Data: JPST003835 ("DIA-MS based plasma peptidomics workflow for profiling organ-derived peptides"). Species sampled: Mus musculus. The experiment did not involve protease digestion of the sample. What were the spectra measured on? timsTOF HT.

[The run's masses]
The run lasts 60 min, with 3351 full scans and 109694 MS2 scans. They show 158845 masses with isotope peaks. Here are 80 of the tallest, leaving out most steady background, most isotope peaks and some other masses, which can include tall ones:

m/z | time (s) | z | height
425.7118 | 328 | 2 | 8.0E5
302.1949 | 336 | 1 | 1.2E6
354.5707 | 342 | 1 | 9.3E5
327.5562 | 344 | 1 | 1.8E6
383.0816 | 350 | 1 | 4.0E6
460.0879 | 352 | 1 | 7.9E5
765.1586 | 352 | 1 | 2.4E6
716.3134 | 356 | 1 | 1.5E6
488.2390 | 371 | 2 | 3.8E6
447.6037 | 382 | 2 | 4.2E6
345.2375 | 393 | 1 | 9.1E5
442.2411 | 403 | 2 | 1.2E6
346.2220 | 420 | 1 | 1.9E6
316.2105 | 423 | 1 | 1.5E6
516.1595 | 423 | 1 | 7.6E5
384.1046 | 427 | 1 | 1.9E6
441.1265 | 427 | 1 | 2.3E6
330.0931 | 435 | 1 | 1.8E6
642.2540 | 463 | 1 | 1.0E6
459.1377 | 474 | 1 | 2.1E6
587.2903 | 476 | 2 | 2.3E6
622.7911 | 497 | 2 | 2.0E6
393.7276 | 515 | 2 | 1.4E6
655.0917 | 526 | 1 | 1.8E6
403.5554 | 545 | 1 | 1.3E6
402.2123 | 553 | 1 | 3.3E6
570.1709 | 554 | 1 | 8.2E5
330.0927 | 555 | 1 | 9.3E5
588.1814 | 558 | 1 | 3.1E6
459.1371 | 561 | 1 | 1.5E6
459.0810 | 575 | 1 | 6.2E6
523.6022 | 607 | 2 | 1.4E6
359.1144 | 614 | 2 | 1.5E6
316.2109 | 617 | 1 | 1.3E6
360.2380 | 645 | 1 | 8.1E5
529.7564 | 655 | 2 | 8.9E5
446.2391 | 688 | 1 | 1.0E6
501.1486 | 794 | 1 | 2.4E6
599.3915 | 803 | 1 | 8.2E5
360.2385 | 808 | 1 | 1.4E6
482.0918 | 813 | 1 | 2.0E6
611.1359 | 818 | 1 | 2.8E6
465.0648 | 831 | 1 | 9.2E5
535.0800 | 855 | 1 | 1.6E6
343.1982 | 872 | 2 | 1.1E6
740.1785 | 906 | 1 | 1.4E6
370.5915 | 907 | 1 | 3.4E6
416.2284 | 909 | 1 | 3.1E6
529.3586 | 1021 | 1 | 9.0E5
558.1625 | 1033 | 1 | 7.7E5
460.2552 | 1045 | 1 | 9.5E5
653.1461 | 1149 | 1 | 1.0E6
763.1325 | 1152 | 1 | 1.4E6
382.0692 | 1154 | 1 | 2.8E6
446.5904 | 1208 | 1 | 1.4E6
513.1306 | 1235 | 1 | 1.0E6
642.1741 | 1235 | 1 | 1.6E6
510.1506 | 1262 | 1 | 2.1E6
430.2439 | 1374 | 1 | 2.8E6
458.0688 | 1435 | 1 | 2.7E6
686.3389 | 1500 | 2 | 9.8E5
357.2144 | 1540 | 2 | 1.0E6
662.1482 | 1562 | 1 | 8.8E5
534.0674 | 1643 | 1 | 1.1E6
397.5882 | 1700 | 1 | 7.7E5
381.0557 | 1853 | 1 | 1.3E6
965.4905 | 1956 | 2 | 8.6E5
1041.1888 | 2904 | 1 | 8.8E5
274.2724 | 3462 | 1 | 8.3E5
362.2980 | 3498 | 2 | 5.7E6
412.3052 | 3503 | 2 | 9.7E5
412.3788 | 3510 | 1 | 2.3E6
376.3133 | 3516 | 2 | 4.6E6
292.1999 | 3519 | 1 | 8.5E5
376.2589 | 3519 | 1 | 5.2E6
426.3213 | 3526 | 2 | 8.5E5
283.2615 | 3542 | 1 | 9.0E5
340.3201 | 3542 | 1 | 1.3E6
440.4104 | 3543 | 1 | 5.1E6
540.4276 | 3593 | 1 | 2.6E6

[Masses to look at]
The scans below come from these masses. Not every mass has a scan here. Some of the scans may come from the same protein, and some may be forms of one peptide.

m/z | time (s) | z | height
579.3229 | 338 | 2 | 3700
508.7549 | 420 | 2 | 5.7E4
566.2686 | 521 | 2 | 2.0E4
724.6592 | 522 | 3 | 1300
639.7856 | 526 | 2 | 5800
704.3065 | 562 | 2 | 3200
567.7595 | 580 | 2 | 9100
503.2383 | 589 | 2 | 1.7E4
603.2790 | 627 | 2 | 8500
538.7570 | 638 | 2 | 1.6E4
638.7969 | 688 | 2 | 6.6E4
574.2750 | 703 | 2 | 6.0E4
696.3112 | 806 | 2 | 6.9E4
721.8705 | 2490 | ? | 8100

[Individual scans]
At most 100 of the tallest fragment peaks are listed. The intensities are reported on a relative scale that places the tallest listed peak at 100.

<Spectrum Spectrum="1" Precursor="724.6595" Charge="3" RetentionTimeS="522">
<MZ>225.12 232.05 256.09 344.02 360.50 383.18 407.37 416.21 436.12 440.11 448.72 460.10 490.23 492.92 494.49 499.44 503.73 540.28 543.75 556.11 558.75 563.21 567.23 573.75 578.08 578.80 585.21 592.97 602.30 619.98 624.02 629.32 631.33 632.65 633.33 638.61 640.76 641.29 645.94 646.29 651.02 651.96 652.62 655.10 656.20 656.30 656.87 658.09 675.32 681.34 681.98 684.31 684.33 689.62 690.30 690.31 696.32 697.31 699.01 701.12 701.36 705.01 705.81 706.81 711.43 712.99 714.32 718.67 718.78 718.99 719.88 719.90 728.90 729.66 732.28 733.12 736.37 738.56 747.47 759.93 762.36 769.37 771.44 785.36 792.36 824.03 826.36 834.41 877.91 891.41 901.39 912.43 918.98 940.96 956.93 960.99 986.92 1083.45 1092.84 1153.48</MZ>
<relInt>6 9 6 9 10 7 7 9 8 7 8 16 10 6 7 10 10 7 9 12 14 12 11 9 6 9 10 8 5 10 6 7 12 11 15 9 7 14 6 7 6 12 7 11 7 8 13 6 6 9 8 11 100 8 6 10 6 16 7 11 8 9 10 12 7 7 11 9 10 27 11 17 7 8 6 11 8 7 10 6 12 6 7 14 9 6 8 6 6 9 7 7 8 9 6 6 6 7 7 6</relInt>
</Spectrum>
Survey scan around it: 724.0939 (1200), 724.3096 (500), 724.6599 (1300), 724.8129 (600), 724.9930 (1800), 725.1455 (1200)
Matched peaks:
y5 633.33
y6 +E 762.36
y7 +E 891.41
b10++ 641.29
b11++ +E 705.81
y15-NH3++ 956.93
b2-H2O 225.12
b8-NH3++ 503.73
b11-NH3++ 697.31
p-H2O+++ 718.67
p-NH3+++ 718.99
Call: ELEHKQEEEEEEEERLS
P(correct): 60%
Protein: Chromogranin-A (Chga, P26339), if the peptide is right

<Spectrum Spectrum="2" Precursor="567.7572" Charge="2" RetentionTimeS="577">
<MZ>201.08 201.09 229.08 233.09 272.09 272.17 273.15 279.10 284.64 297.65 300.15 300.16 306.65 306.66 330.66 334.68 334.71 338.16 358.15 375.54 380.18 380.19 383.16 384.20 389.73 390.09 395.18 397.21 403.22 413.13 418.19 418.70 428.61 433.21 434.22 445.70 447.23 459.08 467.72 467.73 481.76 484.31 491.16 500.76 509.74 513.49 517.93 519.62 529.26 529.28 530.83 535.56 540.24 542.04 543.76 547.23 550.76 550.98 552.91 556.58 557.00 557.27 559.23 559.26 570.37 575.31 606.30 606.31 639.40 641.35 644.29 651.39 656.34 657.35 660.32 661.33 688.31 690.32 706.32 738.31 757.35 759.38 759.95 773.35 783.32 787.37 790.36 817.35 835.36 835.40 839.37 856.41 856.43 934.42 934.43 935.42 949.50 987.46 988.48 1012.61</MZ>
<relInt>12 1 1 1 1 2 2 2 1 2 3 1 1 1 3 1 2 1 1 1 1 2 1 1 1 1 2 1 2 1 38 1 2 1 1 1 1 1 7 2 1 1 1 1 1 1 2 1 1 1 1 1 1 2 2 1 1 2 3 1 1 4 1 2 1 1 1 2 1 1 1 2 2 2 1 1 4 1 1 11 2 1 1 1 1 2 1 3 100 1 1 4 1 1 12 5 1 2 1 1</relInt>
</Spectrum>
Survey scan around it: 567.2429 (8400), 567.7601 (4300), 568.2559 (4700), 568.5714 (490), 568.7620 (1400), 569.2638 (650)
Matched peaks:
y2 +ME 279.10
y6 738.31
y7 +P 835.36
y7++ 418.19
y8 +V 934.43
y8++ 467.72
b2 +AE 201.08
b3 +V 300.15
b4 +P 397.21
b8 856.41
b9 +M 987.46
y7-H2O 817.35
p-NH3++ 559.26
Call: AEVPSRDTME
P(correct): 90%
Protein: Chromogranin-A (Chga, P26339)

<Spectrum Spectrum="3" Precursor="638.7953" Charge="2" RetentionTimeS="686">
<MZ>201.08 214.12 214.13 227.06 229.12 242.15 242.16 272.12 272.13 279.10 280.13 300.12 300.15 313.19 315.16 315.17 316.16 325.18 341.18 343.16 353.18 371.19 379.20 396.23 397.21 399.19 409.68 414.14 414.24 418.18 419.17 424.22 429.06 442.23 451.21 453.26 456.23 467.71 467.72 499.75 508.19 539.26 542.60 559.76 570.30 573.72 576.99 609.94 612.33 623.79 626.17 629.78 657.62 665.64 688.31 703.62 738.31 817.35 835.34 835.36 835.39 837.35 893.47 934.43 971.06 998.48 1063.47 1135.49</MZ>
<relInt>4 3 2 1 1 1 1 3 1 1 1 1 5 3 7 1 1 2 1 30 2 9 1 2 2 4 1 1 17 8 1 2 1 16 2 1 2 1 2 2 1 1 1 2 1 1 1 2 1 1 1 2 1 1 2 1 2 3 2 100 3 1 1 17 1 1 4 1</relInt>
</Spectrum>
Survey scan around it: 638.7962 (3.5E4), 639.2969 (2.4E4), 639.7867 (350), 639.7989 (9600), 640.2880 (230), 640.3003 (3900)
Compared with scan 2, this peptide measures about 142.08 Da heavier. The peaks in common include scan 2's y2, y6, y7, y7++, y8 and y8++. Moved by the same mass: that scan's b2 to 343.16 (b4 here), b3 to 442.23 (b5 here), b8 to 998.48 (b10 here).
Matched peaks:
y2 +ME 279.10
y6 738.31
y7 +P 835.36
y7++ 418.18
y8 +V 934.43
y8++ 467.72
y9 +E 1063.47
b3 +AAA 214.12
b4 +E 343.16
b5 +V 442.23
b10 998.48
b10++ 499.75
y7-H2O 817.35
y7-NH3++ 409.68
b5-H2O 424.22
a5 414.24
p-H2O++ 629.78
internal-EV 229.12
internal-AEV 300.15
internal-AAEV 371.19
internal-AEVP 397.21
internal-PSRDTM 688.31
Call: AAAEVPSRDTME
P(correct): 90%
Protein: Chromogranin-A (Chga, P26339)

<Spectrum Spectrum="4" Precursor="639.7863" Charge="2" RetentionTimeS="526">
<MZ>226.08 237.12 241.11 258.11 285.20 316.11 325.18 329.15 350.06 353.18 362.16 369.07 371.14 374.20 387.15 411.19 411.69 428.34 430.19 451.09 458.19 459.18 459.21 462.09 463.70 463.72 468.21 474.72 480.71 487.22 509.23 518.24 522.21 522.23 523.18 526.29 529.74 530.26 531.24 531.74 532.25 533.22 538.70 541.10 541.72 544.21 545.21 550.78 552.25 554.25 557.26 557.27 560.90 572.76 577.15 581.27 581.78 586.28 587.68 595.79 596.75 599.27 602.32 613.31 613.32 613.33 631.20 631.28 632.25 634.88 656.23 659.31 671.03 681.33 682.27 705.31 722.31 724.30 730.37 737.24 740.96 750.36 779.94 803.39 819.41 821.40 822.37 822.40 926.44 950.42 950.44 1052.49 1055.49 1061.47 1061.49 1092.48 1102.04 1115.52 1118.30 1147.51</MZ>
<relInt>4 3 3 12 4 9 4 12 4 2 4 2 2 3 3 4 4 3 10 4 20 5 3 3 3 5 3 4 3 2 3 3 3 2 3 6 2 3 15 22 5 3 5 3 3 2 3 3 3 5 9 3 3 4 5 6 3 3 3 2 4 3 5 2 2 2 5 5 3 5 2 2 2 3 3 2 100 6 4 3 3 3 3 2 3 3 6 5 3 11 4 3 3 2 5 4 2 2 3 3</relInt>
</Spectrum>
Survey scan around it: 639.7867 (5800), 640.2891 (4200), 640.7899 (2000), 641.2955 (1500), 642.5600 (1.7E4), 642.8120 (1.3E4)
Matched peaks:
y6 722.31
y7++ +V 411.19
y8 +E 950.42
b3 +DAA 258.11
b4 +A 329.15
b5 +E 458.19
b6 +V 557.26
b11++ 557.27
Call: DAAAEVPSRDTM[+15.9949]
P(correct): 95%
Protein: Chromogranin-A (Chga, P26339)

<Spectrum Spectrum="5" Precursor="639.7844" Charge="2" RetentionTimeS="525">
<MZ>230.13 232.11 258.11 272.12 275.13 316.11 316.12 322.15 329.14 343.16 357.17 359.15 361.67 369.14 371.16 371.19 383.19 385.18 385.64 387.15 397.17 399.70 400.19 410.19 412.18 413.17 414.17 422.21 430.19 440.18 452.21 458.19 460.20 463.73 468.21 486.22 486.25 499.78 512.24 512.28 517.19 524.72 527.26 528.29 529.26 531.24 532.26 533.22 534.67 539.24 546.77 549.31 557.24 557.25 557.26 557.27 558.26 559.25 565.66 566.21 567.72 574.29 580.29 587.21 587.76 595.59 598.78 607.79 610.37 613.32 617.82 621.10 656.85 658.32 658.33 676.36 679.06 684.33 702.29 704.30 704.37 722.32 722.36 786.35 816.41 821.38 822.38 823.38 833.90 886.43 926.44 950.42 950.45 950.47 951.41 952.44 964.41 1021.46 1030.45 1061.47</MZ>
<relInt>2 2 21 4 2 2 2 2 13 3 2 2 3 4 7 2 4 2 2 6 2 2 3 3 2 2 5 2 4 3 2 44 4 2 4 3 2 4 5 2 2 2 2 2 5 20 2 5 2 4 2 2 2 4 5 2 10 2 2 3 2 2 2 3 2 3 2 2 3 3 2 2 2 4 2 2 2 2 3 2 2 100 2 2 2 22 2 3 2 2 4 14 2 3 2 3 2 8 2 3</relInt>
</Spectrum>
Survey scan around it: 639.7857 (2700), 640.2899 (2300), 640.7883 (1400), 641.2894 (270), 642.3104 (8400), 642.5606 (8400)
The same precursor as scan 4 and at about the same time. The peaks in common include scan 4's b3, b4, b5, b6, b11++, y6 and y8.
Matched peaks:
y6 722.32
y7 +V 821.38
y8 +E 950.42
y9 +A 1021.46
b3 +DAA 258.11
b4 +A 329.14
b5 +E 458.19
b6 +V 557.25
b11++ 557.26
y6-CH4SO 658.32
y6-H2O 704.30
y8-CH4SO 886.43
b6-H2O 539.24
a5 430.19
a6 529.26
p-CH4SO++ 607.79
internal-AAE 272.12
internal-AAAE 343.16
internal-PSRDT 557.27
Call: DAAAEVPSRDTM[+15.9949]
P(correct): 90%
Protein: Chromogranin-A (Chga, P26339)

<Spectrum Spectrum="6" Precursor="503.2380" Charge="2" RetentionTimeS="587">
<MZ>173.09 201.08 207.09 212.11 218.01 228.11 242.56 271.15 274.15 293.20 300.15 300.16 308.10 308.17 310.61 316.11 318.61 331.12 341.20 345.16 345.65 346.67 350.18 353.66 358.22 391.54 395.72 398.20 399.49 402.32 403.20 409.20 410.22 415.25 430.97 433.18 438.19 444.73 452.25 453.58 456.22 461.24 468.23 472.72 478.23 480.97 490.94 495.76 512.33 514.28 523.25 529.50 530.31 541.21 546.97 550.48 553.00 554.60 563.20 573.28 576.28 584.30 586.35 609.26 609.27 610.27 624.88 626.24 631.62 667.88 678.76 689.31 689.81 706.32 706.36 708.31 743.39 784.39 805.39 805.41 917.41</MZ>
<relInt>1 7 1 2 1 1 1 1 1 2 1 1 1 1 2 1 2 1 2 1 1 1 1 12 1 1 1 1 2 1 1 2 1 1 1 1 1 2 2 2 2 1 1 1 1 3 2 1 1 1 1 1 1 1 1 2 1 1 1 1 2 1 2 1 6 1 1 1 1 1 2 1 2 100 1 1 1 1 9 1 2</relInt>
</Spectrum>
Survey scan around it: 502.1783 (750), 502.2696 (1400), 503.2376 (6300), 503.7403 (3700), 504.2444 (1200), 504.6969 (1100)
Relative to scan 2, this peptide measures about 129.04 Da lighter. Recurring here: that scan's b2 and b3. Shifted by that mass, divided by the ion's charge: that scan's y6 to 609.27 (y5 here), y7 to 706.32 (y6 here), y7++ to 353.66 (y6++ here), y8 to 805.39 (y7 here), y8++ to 403.20 (y7++ here).
Matched peaks:
y5 609.27
y6 +P 706.32
y6++ 353.66
y7 +V 805.39
y7++ 403.20
b2 +AE 201.08
b3 +V 300.15
y8-NH3 917.41
a2 173.09
internal-PSRD 456.22
Call: AEVPSRDTM
P(correct): 90%
Protein: Chromogranin-A (Chga, P26339)

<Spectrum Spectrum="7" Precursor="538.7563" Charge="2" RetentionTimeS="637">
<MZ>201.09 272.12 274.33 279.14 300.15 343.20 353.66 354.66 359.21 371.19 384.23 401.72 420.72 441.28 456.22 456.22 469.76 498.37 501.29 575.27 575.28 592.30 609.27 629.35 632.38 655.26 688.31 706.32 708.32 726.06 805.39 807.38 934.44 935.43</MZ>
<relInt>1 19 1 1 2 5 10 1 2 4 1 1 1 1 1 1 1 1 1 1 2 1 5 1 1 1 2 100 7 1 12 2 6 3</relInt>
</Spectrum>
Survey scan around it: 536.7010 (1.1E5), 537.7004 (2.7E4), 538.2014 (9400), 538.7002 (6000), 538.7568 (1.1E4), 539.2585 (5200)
Relative to scan 6, this peptide measures about 71.04 Da heavier. The peaks in common include scan 6's y5, y6, y6++ and y7. Shifted by that mass: that scan's b2 to 272.12 (b3 here), b3 to 371.19 (b4 here).
Matched peaks:
y5 609.27
y6 +P 706.32
y6++ 353.66
y7 +V 805.39
y8 +E 934.44
b3 +AAE 272.12
b4 +V 371.19
y6-H2O 688.31
a4 343.20
internal-AE 201.09
internal-AEV 300.15
internal-PSRD 456.22
Call: AAEVPSRDTM
P(correct): 90%
Protein: Chromogranin-A (Chga, P26339)

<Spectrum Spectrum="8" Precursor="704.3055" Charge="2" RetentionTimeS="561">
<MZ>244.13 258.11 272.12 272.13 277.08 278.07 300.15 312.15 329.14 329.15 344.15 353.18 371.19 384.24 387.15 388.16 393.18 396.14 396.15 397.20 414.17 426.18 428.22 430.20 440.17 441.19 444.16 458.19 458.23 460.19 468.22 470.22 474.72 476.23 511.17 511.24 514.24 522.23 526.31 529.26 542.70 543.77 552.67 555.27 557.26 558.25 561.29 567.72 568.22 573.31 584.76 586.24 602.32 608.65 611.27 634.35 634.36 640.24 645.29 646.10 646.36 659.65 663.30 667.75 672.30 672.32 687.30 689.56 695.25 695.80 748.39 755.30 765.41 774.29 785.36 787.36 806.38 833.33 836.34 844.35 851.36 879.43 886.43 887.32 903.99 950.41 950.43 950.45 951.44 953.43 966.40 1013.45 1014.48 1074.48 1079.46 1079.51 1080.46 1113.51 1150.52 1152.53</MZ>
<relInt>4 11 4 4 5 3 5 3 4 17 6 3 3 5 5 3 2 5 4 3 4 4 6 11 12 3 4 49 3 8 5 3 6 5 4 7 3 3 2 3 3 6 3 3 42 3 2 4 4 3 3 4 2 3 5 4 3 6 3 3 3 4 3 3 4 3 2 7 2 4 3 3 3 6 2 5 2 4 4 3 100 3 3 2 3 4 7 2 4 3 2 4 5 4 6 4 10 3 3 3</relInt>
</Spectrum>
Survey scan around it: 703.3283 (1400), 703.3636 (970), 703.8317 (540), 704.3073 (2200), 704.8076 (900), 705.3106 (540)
Against scan 4, this peptide measures about 129.04 Da heavier. The peaks in common include that scan's b3, b4, b5 and b6. Shifted by that mass: that scan's y6 to 851.36 (y7 here), y8 to 1079.46 (y9 here).
Matched peaks:
y3 +TM[+15.9949]E 396.14
y4 +D 511.17
y7 +PSR 851.36
y7++ 426.18
y8 +V 950.43
y9 +E 1079.46
y10 +A 1150.52
y11++ +A 611.27
b3 +DAA 258.11
b4 +A 329.15
b5 +E 458.19
b6 +V 557.26
b11 1113.51
y2-H2O 277.08
y7-CH4SO 787.36
y7-H2O 833.33
y8-CH4SO 886.43
b5-H2O 440.17
b9-H2O 879.43
a5 430.20
a6 529.26
p-CH4SO++ 672.30
p-NH3++ 695.80
internal-AAE 272.13
internal-AEV 300.15
internal-AAEV 371.19
internal-AEVP 397.20
Call: DAAAEVPSRDTM[+15.9949]E
P(correct): 99%
Protein: Chromogranin-A (Chga, P26339)

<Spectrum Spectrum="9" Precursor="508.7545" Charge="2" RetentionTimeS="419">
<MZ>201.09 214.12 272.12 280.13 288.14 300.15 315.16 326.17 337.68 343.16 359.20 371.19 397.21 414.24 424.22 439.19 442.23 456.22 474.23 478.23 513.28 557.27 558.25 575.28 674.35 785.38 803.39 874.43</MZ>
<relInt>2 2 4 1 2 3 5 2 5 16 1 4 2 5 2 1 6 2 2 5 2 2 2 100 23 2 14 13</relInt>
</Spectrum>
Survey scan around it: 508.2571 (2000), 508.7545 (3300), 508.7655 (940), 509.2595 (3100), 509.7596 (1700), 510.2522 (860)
Relative to scan 3, this peptide measures about 260.08 Da lighter. Recurring here: that scan's b3, b4 and b5. Shifted by that mass, divided by the ion's charge: that scan's y6 to 478.23 (y4 here), y7 to 575.28 (y5 here), y7++ to 288.14 (y5++ here), y8 to 674.35 (y6 here), y8++ to 337.68 (y6++ here).
Matched peaks:
y4 478.23
y5 +P 575.28
y5++ 288.14
y6 +V 674.35
y6++ 337.68
y7 +E 803.39
y8 +A 874.43
b3 +AAA 214.12
b4 +E 343.16
b5 +V 442.23
y5-H2O 557.27
y5-NH3 558.25
y7-H2O 785.38
b5-H2O 424.22
a4 315.16
a5 414.24
internal-AE 201.09
internal-AAE 272.12
internal-AEV 300.15
internal-EVP 326.17
internal-AAEV 371.19
internal-AEVP 397.21
internal-PSRD 456.22
Call: AAAEVPSRDT
P(correct): 99%
Protein: Chromogranin-A (Chga, P26339)

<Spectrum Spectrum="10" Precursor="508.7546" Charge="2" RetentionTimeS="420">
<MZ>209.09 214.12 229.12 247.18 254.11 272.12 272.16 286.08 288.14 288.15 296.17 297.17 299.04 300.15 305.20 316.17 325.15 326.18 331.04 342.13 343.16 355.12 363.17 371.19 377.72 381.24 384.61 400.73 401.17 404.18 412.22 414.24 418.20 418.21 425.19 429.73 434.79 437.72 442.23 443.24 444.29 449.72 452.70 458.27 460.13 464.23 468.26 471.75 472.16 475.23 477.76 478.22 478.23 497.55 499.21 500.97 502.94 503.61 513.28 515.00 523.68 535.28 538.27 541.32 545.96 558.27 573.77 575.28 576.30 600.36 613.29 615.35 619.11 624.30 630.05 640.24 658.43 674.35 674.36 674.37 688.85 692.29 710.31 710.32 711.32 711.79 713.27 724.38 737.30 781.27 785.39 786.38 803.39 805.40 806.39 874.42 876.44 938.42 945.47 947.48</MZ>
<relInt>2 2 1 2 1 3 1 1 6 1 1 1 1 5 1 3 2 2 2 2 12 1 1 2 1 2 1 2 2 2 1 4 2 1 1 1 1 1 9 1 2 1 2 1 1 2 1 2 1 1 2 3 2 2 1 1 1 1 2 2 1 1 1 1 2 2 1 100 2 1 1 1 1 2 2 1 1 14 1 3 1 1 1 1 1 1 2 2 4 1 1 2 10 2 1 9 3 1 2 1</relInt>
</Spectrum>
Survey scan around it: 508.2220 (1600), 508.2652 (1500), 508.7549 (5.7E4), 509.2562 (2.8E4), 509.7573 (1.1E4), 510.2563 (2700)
The same precursor as scan 9 and at about the same time. Recurring here: scan 9's b4, b5, y4, y5, y5++, y6, y7 and y8.
Matched peaks:
y4 478.22
y5 +P 575.28
y5++ 288.14
y6 +V 674.35
y7 +E 803.39
y8 +A 874.42
y8++ 437.72
y9 +A 945.47
b3 +AAA 214.12
b4 +E 343.16
b5 +V 442.23
y9-H2O++ 464.23
b4-H2O 325.15
a5 414.24
internal-AAE 272.12
internal-AEV 300.15
internal-AAEV 371.19
Call: AAAEVPSRDT
P(correct): 99%
Protein: Chromogranin-A (Chga, P26339)

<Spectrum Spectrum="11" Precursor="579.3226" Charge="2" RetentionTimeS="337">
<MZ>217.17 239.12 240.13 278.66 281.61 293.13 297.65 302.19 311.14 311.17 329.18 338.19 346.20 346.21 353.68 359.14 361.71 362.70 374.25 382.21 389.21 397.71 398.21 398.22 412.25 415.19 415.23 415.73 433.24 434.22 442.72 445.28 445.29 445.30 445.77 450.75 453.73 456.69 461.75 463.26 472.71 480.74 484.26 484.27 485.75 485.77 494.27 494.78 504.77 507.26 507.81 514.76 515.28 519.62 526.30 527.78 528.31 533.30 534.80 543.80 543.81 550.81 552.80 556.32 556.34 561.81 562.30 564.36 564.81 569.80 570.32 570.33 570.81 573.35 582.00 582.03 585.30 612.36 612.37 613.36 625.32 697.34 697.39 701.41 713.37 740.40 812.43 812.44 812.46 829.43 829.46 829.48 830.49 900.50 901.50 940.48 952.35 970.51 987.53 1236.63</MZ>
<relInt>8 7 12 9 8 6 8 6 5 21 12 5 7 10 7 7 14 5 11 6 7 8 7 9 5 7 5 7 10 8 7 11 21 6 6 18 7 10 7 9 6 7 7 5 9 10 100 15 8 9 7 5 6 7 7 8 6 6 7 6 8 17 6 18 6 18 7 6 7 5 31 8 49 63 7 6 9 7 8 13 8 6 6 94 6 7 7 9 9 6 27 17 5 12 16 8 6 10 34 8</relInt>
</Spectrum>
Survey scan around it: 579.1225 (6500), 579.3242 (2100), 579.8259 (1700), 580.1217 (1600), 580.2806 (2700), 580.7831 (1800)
Matched peaks:
y3 +RKA 374.25
y4 +A 445.29
y5 +Q 573.35
y6 +Q 701.41
y7 +Q 829.46
y7++ 415.23
y8 +A 900.50
y8++ 450.75
y9 +S 987.53
y9++ 494.27
y10++ +L 550.81
b4 329.18
b6 +QQ 585.30
b7 +Q 713.37
b10++ +ARK 534.80
y5-NH3 556.32
y5-NH3++ 278.66
y7-NH3 812.44
y9-NH3 970.51
y9-NH3++ 485.75
b3-H2O 240.13
b4-H2O 311.17
b9-H2O++ 461.75
p-H2O++ 570.32
p-NH3++ 570.81
internal-SAQQ 415.19
internal-QQAR 484.27
Call: GLSAQQQARKA
P(correct): 99%
Protein: Chromogranin-A (Chga, P26339)

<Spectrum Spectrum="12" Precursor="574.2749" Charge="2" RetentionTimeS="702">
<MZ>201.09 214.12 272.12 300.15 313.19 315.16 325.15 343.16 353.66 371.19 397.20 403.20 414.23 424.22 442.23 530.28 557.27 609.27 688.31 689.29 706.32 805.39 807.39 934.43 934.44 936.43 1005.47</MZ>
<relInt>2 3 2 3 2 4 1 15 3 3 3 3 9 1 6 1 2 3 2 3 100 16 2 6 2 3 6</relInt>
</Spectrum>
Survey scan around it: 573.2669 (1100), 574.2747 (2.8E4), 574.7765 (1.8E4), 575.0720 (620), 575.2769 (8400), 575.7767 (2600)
Compared with scan 7, the neutral mass is about 71.04 Da heavier. Shared peaks include that scan's y5, y6, y6++, y7 and y8. Moved by the same mass: scan 7's b3 to 343.16 (b4 here), b4 to 442.23 (b5 here).
Matched peaks:
y5 609.27
y6 +P 706.32
y6++ 353.66
y7 +V 805.39
y7++ 403.20
y8 +E 934.43
y9 +A 1005.47
b3 +AAA 214.12
b4 +E 343.16
b5 +V 442.23
y6-H2O 688.31
y6-NH3 689.29
b4-H2O 325.15
b5-H2O 424.22
a4 315.16
a5 414.23
internal-AE 201.09
internal-AAE 272.12
internal-AEV 300.15
internal-AAEV 371.19
internal-PSRDT 557.27
Call: AAAEVPSRDTM
P(correct): 99%
Protein: Chromogranin-A (Chga, P26339)

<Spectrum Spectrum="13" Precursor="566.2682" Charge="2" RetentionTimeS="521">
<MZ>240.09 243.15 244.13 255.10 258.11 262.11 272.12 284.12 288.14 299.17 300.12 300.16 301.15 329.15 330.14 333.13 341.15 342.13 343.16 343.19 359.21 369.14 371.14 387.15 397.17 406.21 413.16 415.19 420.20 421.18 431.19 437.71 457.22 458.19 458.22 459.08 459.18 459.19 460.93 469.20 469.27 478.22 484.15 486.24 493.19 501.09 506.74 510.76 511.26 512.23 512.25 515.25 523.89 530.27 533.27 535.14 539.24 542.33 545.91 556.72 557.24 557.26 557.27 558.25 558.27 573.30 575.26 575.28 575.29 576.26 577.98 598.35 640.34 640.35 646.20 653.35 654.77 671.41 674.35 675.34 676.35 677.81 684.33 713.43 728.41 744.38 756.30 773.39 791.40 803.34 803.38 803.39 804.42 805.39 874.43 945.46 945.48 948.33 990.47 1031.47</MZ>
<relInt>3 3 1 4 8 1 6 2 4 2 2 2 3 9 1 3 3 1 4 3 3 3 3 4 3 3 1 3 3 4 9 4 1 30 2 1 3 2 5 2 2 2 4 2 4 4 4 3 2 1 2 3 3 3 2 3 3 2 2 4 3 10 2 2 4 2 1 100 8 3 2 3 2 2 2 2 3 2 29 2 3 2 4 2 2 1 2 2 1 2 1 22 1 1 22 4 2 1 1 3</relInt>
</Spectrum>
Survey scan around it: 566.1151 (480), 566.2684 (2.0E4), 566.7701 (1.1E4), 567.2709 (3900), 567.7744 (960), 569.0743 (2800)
Compared with scan 10, the neutral mass is about 115.03 Da heavier. Recurring here: scan 10's y4, y5, y5++, y6, y7, y8, y8++ and y9. Shifted by that mass: scan 10's b3 to 329.15 (b4 here), b4 to 458.19 (b5 here), b5 to 557.26 (b6 here).
Matched peaks:
y4 478.22
y5 +P 575.28
y5++ 288.14
y6 +V 674.35
y7 +E 803.39
y8 +A 874.43
y8++ 437.71
y9 +A 945.46
b3 +DAA 258.11
b4 +A 329.15
b5 +E 458.19
b6 +V 557.26
b10++ 506.74
y5-H2O 557.27
y5-NH3 558.25
b6-H2O 539.24
a4 301.15
internal-AEV 300.16
Call: DAAAEVPSRDT
P(correct): 99%
Protein: Chromogranin-A (Chga, P26339)

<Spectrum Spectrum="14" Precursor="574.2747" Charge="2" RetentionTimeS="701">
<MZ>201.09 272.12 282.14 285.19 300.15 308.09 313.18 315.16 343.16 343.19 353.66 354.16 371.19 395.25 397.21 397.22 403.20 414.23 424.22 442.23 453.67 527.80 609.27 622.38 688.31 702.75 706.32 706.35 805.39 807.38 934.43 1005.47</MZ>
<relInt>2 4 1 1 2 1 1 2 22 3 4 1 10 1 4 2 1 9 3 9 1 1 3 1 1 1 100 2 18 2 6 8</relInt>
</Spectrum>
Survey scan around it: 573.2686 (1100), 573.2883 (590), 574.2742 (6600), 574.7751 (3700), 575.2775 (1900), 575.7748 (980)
Same precursor as scan 12 and at about the same time. Shared peaks include scan 12's b5, y5, y6, y6++, y7, y7++, y8 and y9.
Matched peaks:
y5 609.27
y6 +P 706.32
y6++ 353.66
y7 +V 805.39
y7++ 403.20
y8 +E 934.43
y9 +A 1005.47
b4 343.16
b5 +V 442.23
y6-H2O 688.31
b5-H2O 424.22
a5 414.23
internal-AAE 272.12
internal-AEV-H2O 282.14
internal-AEV 300.15
internal-AAEV 371.19
internal-AEVP 397.21
Call: AAAEVPSRDTM
P(correct): 99%
Protein: Chromogranin-A (Chga, P26339)

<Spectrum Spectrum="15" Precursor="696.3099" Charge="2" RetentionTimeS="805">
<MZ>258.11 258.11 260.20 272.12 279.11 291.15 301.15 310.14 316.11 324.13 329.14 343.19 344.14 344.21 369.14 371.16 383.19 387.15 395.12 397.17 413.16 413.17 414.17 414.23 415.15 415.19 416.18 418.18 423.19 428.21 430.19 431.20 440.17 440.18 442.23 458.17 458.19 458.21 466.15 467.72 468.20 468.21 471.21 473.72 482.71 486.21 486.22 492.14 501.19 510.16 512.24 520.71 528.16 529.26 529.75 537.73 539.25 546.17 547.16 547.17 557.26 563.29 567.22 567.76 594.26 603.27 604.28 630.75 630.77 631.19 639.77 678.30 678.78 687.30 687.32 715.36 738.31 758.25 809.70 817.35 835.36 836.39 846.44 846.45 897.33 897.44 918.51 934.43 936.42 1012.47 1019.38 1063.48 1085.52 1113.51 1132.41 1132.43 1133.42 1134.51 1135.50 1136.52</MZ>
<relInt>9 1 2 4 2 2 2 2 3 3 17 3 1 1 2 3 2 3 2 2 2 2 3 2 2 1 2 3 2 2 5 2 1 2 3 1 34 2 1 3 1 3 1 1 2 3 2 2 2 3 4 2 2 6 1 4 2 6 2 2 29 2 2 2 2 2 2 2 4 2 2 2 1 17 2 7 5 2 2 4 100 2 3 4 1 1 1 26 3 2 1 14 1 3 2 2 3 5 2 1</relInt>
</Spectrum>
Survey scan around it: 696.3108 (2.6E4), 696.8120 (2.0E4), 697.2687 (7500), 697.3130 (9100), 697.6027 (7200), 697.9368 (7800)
Compared with scan 8, the neutral mass is about 15.99 Da lighter. Shared peaks include that scan's b3, b4, b5, b6 and b11. Shifted by that mass, divided by the ion's charge: scan 8's y7 to 835.36, y7++ to 418.18, y8 to 934.43, y9 to 1063.48, y10 to 1134.51.
Matched peaks:
y6 738.31
y7 +P 835.36
y7++ 418.18
y8 +V 934.43
y8++ 467.72
y9 +E 1063.48
y10 +A 1134.51
y10++ 567.76
y11++ +A 603.27
b3 +DAA 258.11
b4 +A 329.14
b5 +E 458.19
b6 +V 557.26
b9 +PSR 897.44
b10 +D 1012.47
b11 +T 1113.51
y7-H2O 817.35
b5-H2O 440.18
b6-H2O 539.25
a5 430.19
a6 529.26
a11 1085.52
p-H2O++ 687.30
internal-AAE 272.12
Call: DAAAEVPSRDTME
P(correct): 99%
Protein: Chromogranin-A (Chga, P26339)

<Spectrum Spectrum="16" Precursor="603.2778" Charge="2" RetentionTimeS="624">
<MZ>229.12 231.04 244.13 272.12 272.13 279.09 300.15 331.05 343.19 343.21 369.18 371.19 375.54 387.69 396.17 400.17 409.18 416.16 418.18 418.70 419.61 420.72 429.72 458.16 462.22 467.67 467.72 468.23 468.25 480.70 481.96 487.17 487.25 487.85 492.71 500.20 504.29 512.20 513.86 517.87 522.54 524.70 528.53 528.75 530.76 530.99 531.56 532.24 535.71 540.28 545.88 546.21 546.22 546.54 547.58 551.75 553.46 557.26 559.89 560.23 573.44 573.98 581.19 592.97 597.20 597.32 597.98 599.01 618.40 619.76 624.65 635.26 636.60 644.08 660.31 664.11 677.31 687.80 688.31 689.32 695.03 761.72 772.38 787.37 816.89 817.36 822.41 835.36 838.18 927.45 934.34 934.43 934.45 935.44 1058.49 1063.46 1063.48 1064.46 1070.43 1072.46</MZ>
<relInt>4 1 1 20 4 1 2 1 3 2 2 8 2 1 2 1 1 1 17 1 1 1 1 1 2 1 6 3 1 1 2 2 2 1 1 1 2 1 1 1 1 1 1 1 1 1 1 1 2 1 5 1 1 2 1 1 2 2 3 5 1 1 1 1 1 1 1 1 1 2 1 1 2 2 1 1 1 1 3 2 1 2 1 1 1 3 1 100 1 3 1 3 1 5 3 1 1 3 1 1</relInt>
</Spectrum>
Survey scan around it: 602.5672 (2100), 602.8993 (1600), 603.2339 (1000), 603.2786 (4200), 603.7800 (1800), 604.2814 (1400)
Against scan 3, this peptide measures about 71.04 Da lighter. Recurring here: scan 3's y7, y7++, y8, y8++ and y9. Shifted by that mass: scan 3's b4 to 272.12 (b3 here), b5 to 371.19 (b4 here), b10 to 927.45 (b9 here).
Matched peaks:
y7 835.36
y7++ 418.18
y8 +V 934.43
y8++ 467.72
y9 +E 1063.48
y9++ 532.24
b3 +AAE 272.12
b4 +V 371.19
b5 +P 468.25
b9 927.45
b10 +M 1058.49
y7-H2O 817.36
y7-H2O++ 409.18
a3 244.13
internal-AEV 300.15
internal-PSRDTM 688.31
Call: AAEVPSRDTME
P(correct): 99%
Protein: Chromogranin-A (Chga, P26339)

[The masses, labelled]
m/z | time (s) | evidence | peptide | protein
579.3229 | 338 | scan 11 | GLSAQQQARKA | Chga
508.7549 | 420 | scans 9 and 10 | AAAEVPSRDT | Chga
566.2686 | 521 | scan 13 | DAAAEVPSRDT | Chga
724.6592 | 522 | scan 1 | ELEHKQEEEEEEEERLS (uncertain) | Chga, if the peptide is right
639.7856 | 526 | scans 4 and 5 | DAAAEVPSRDTM[+15.9949] | Chga
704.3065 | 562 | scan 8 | DAAAEVPSRDTM[+15.9949]E | Chga
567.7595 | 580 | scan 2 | AEVPSRDTME | Chga
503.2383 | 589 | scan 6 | AEVPSRDTM | Chga
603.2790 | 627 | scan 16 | AAEVPSRDTME | Chga
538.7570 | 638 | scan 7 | AAEVPSRDTM | Chga
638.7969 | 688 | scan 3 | AAAEVPSRDTME | Chga
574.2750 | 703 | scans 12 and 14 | AAAEVPSRDTM | Chga
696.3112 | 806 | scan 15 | DAAAEVPSRDTME | Chga
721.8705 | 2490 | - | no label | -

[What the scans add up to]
- Scans 2, 3, 4, 5, 6, 7, 8, 9, 10, 11, 12, 13, 14, 15 and 16: 11 peptides of Chromogranin-A (Chga, P26339). These scans cover residues 139-151 and 223-233 of its 463 residues. Scan 1 may belong here too.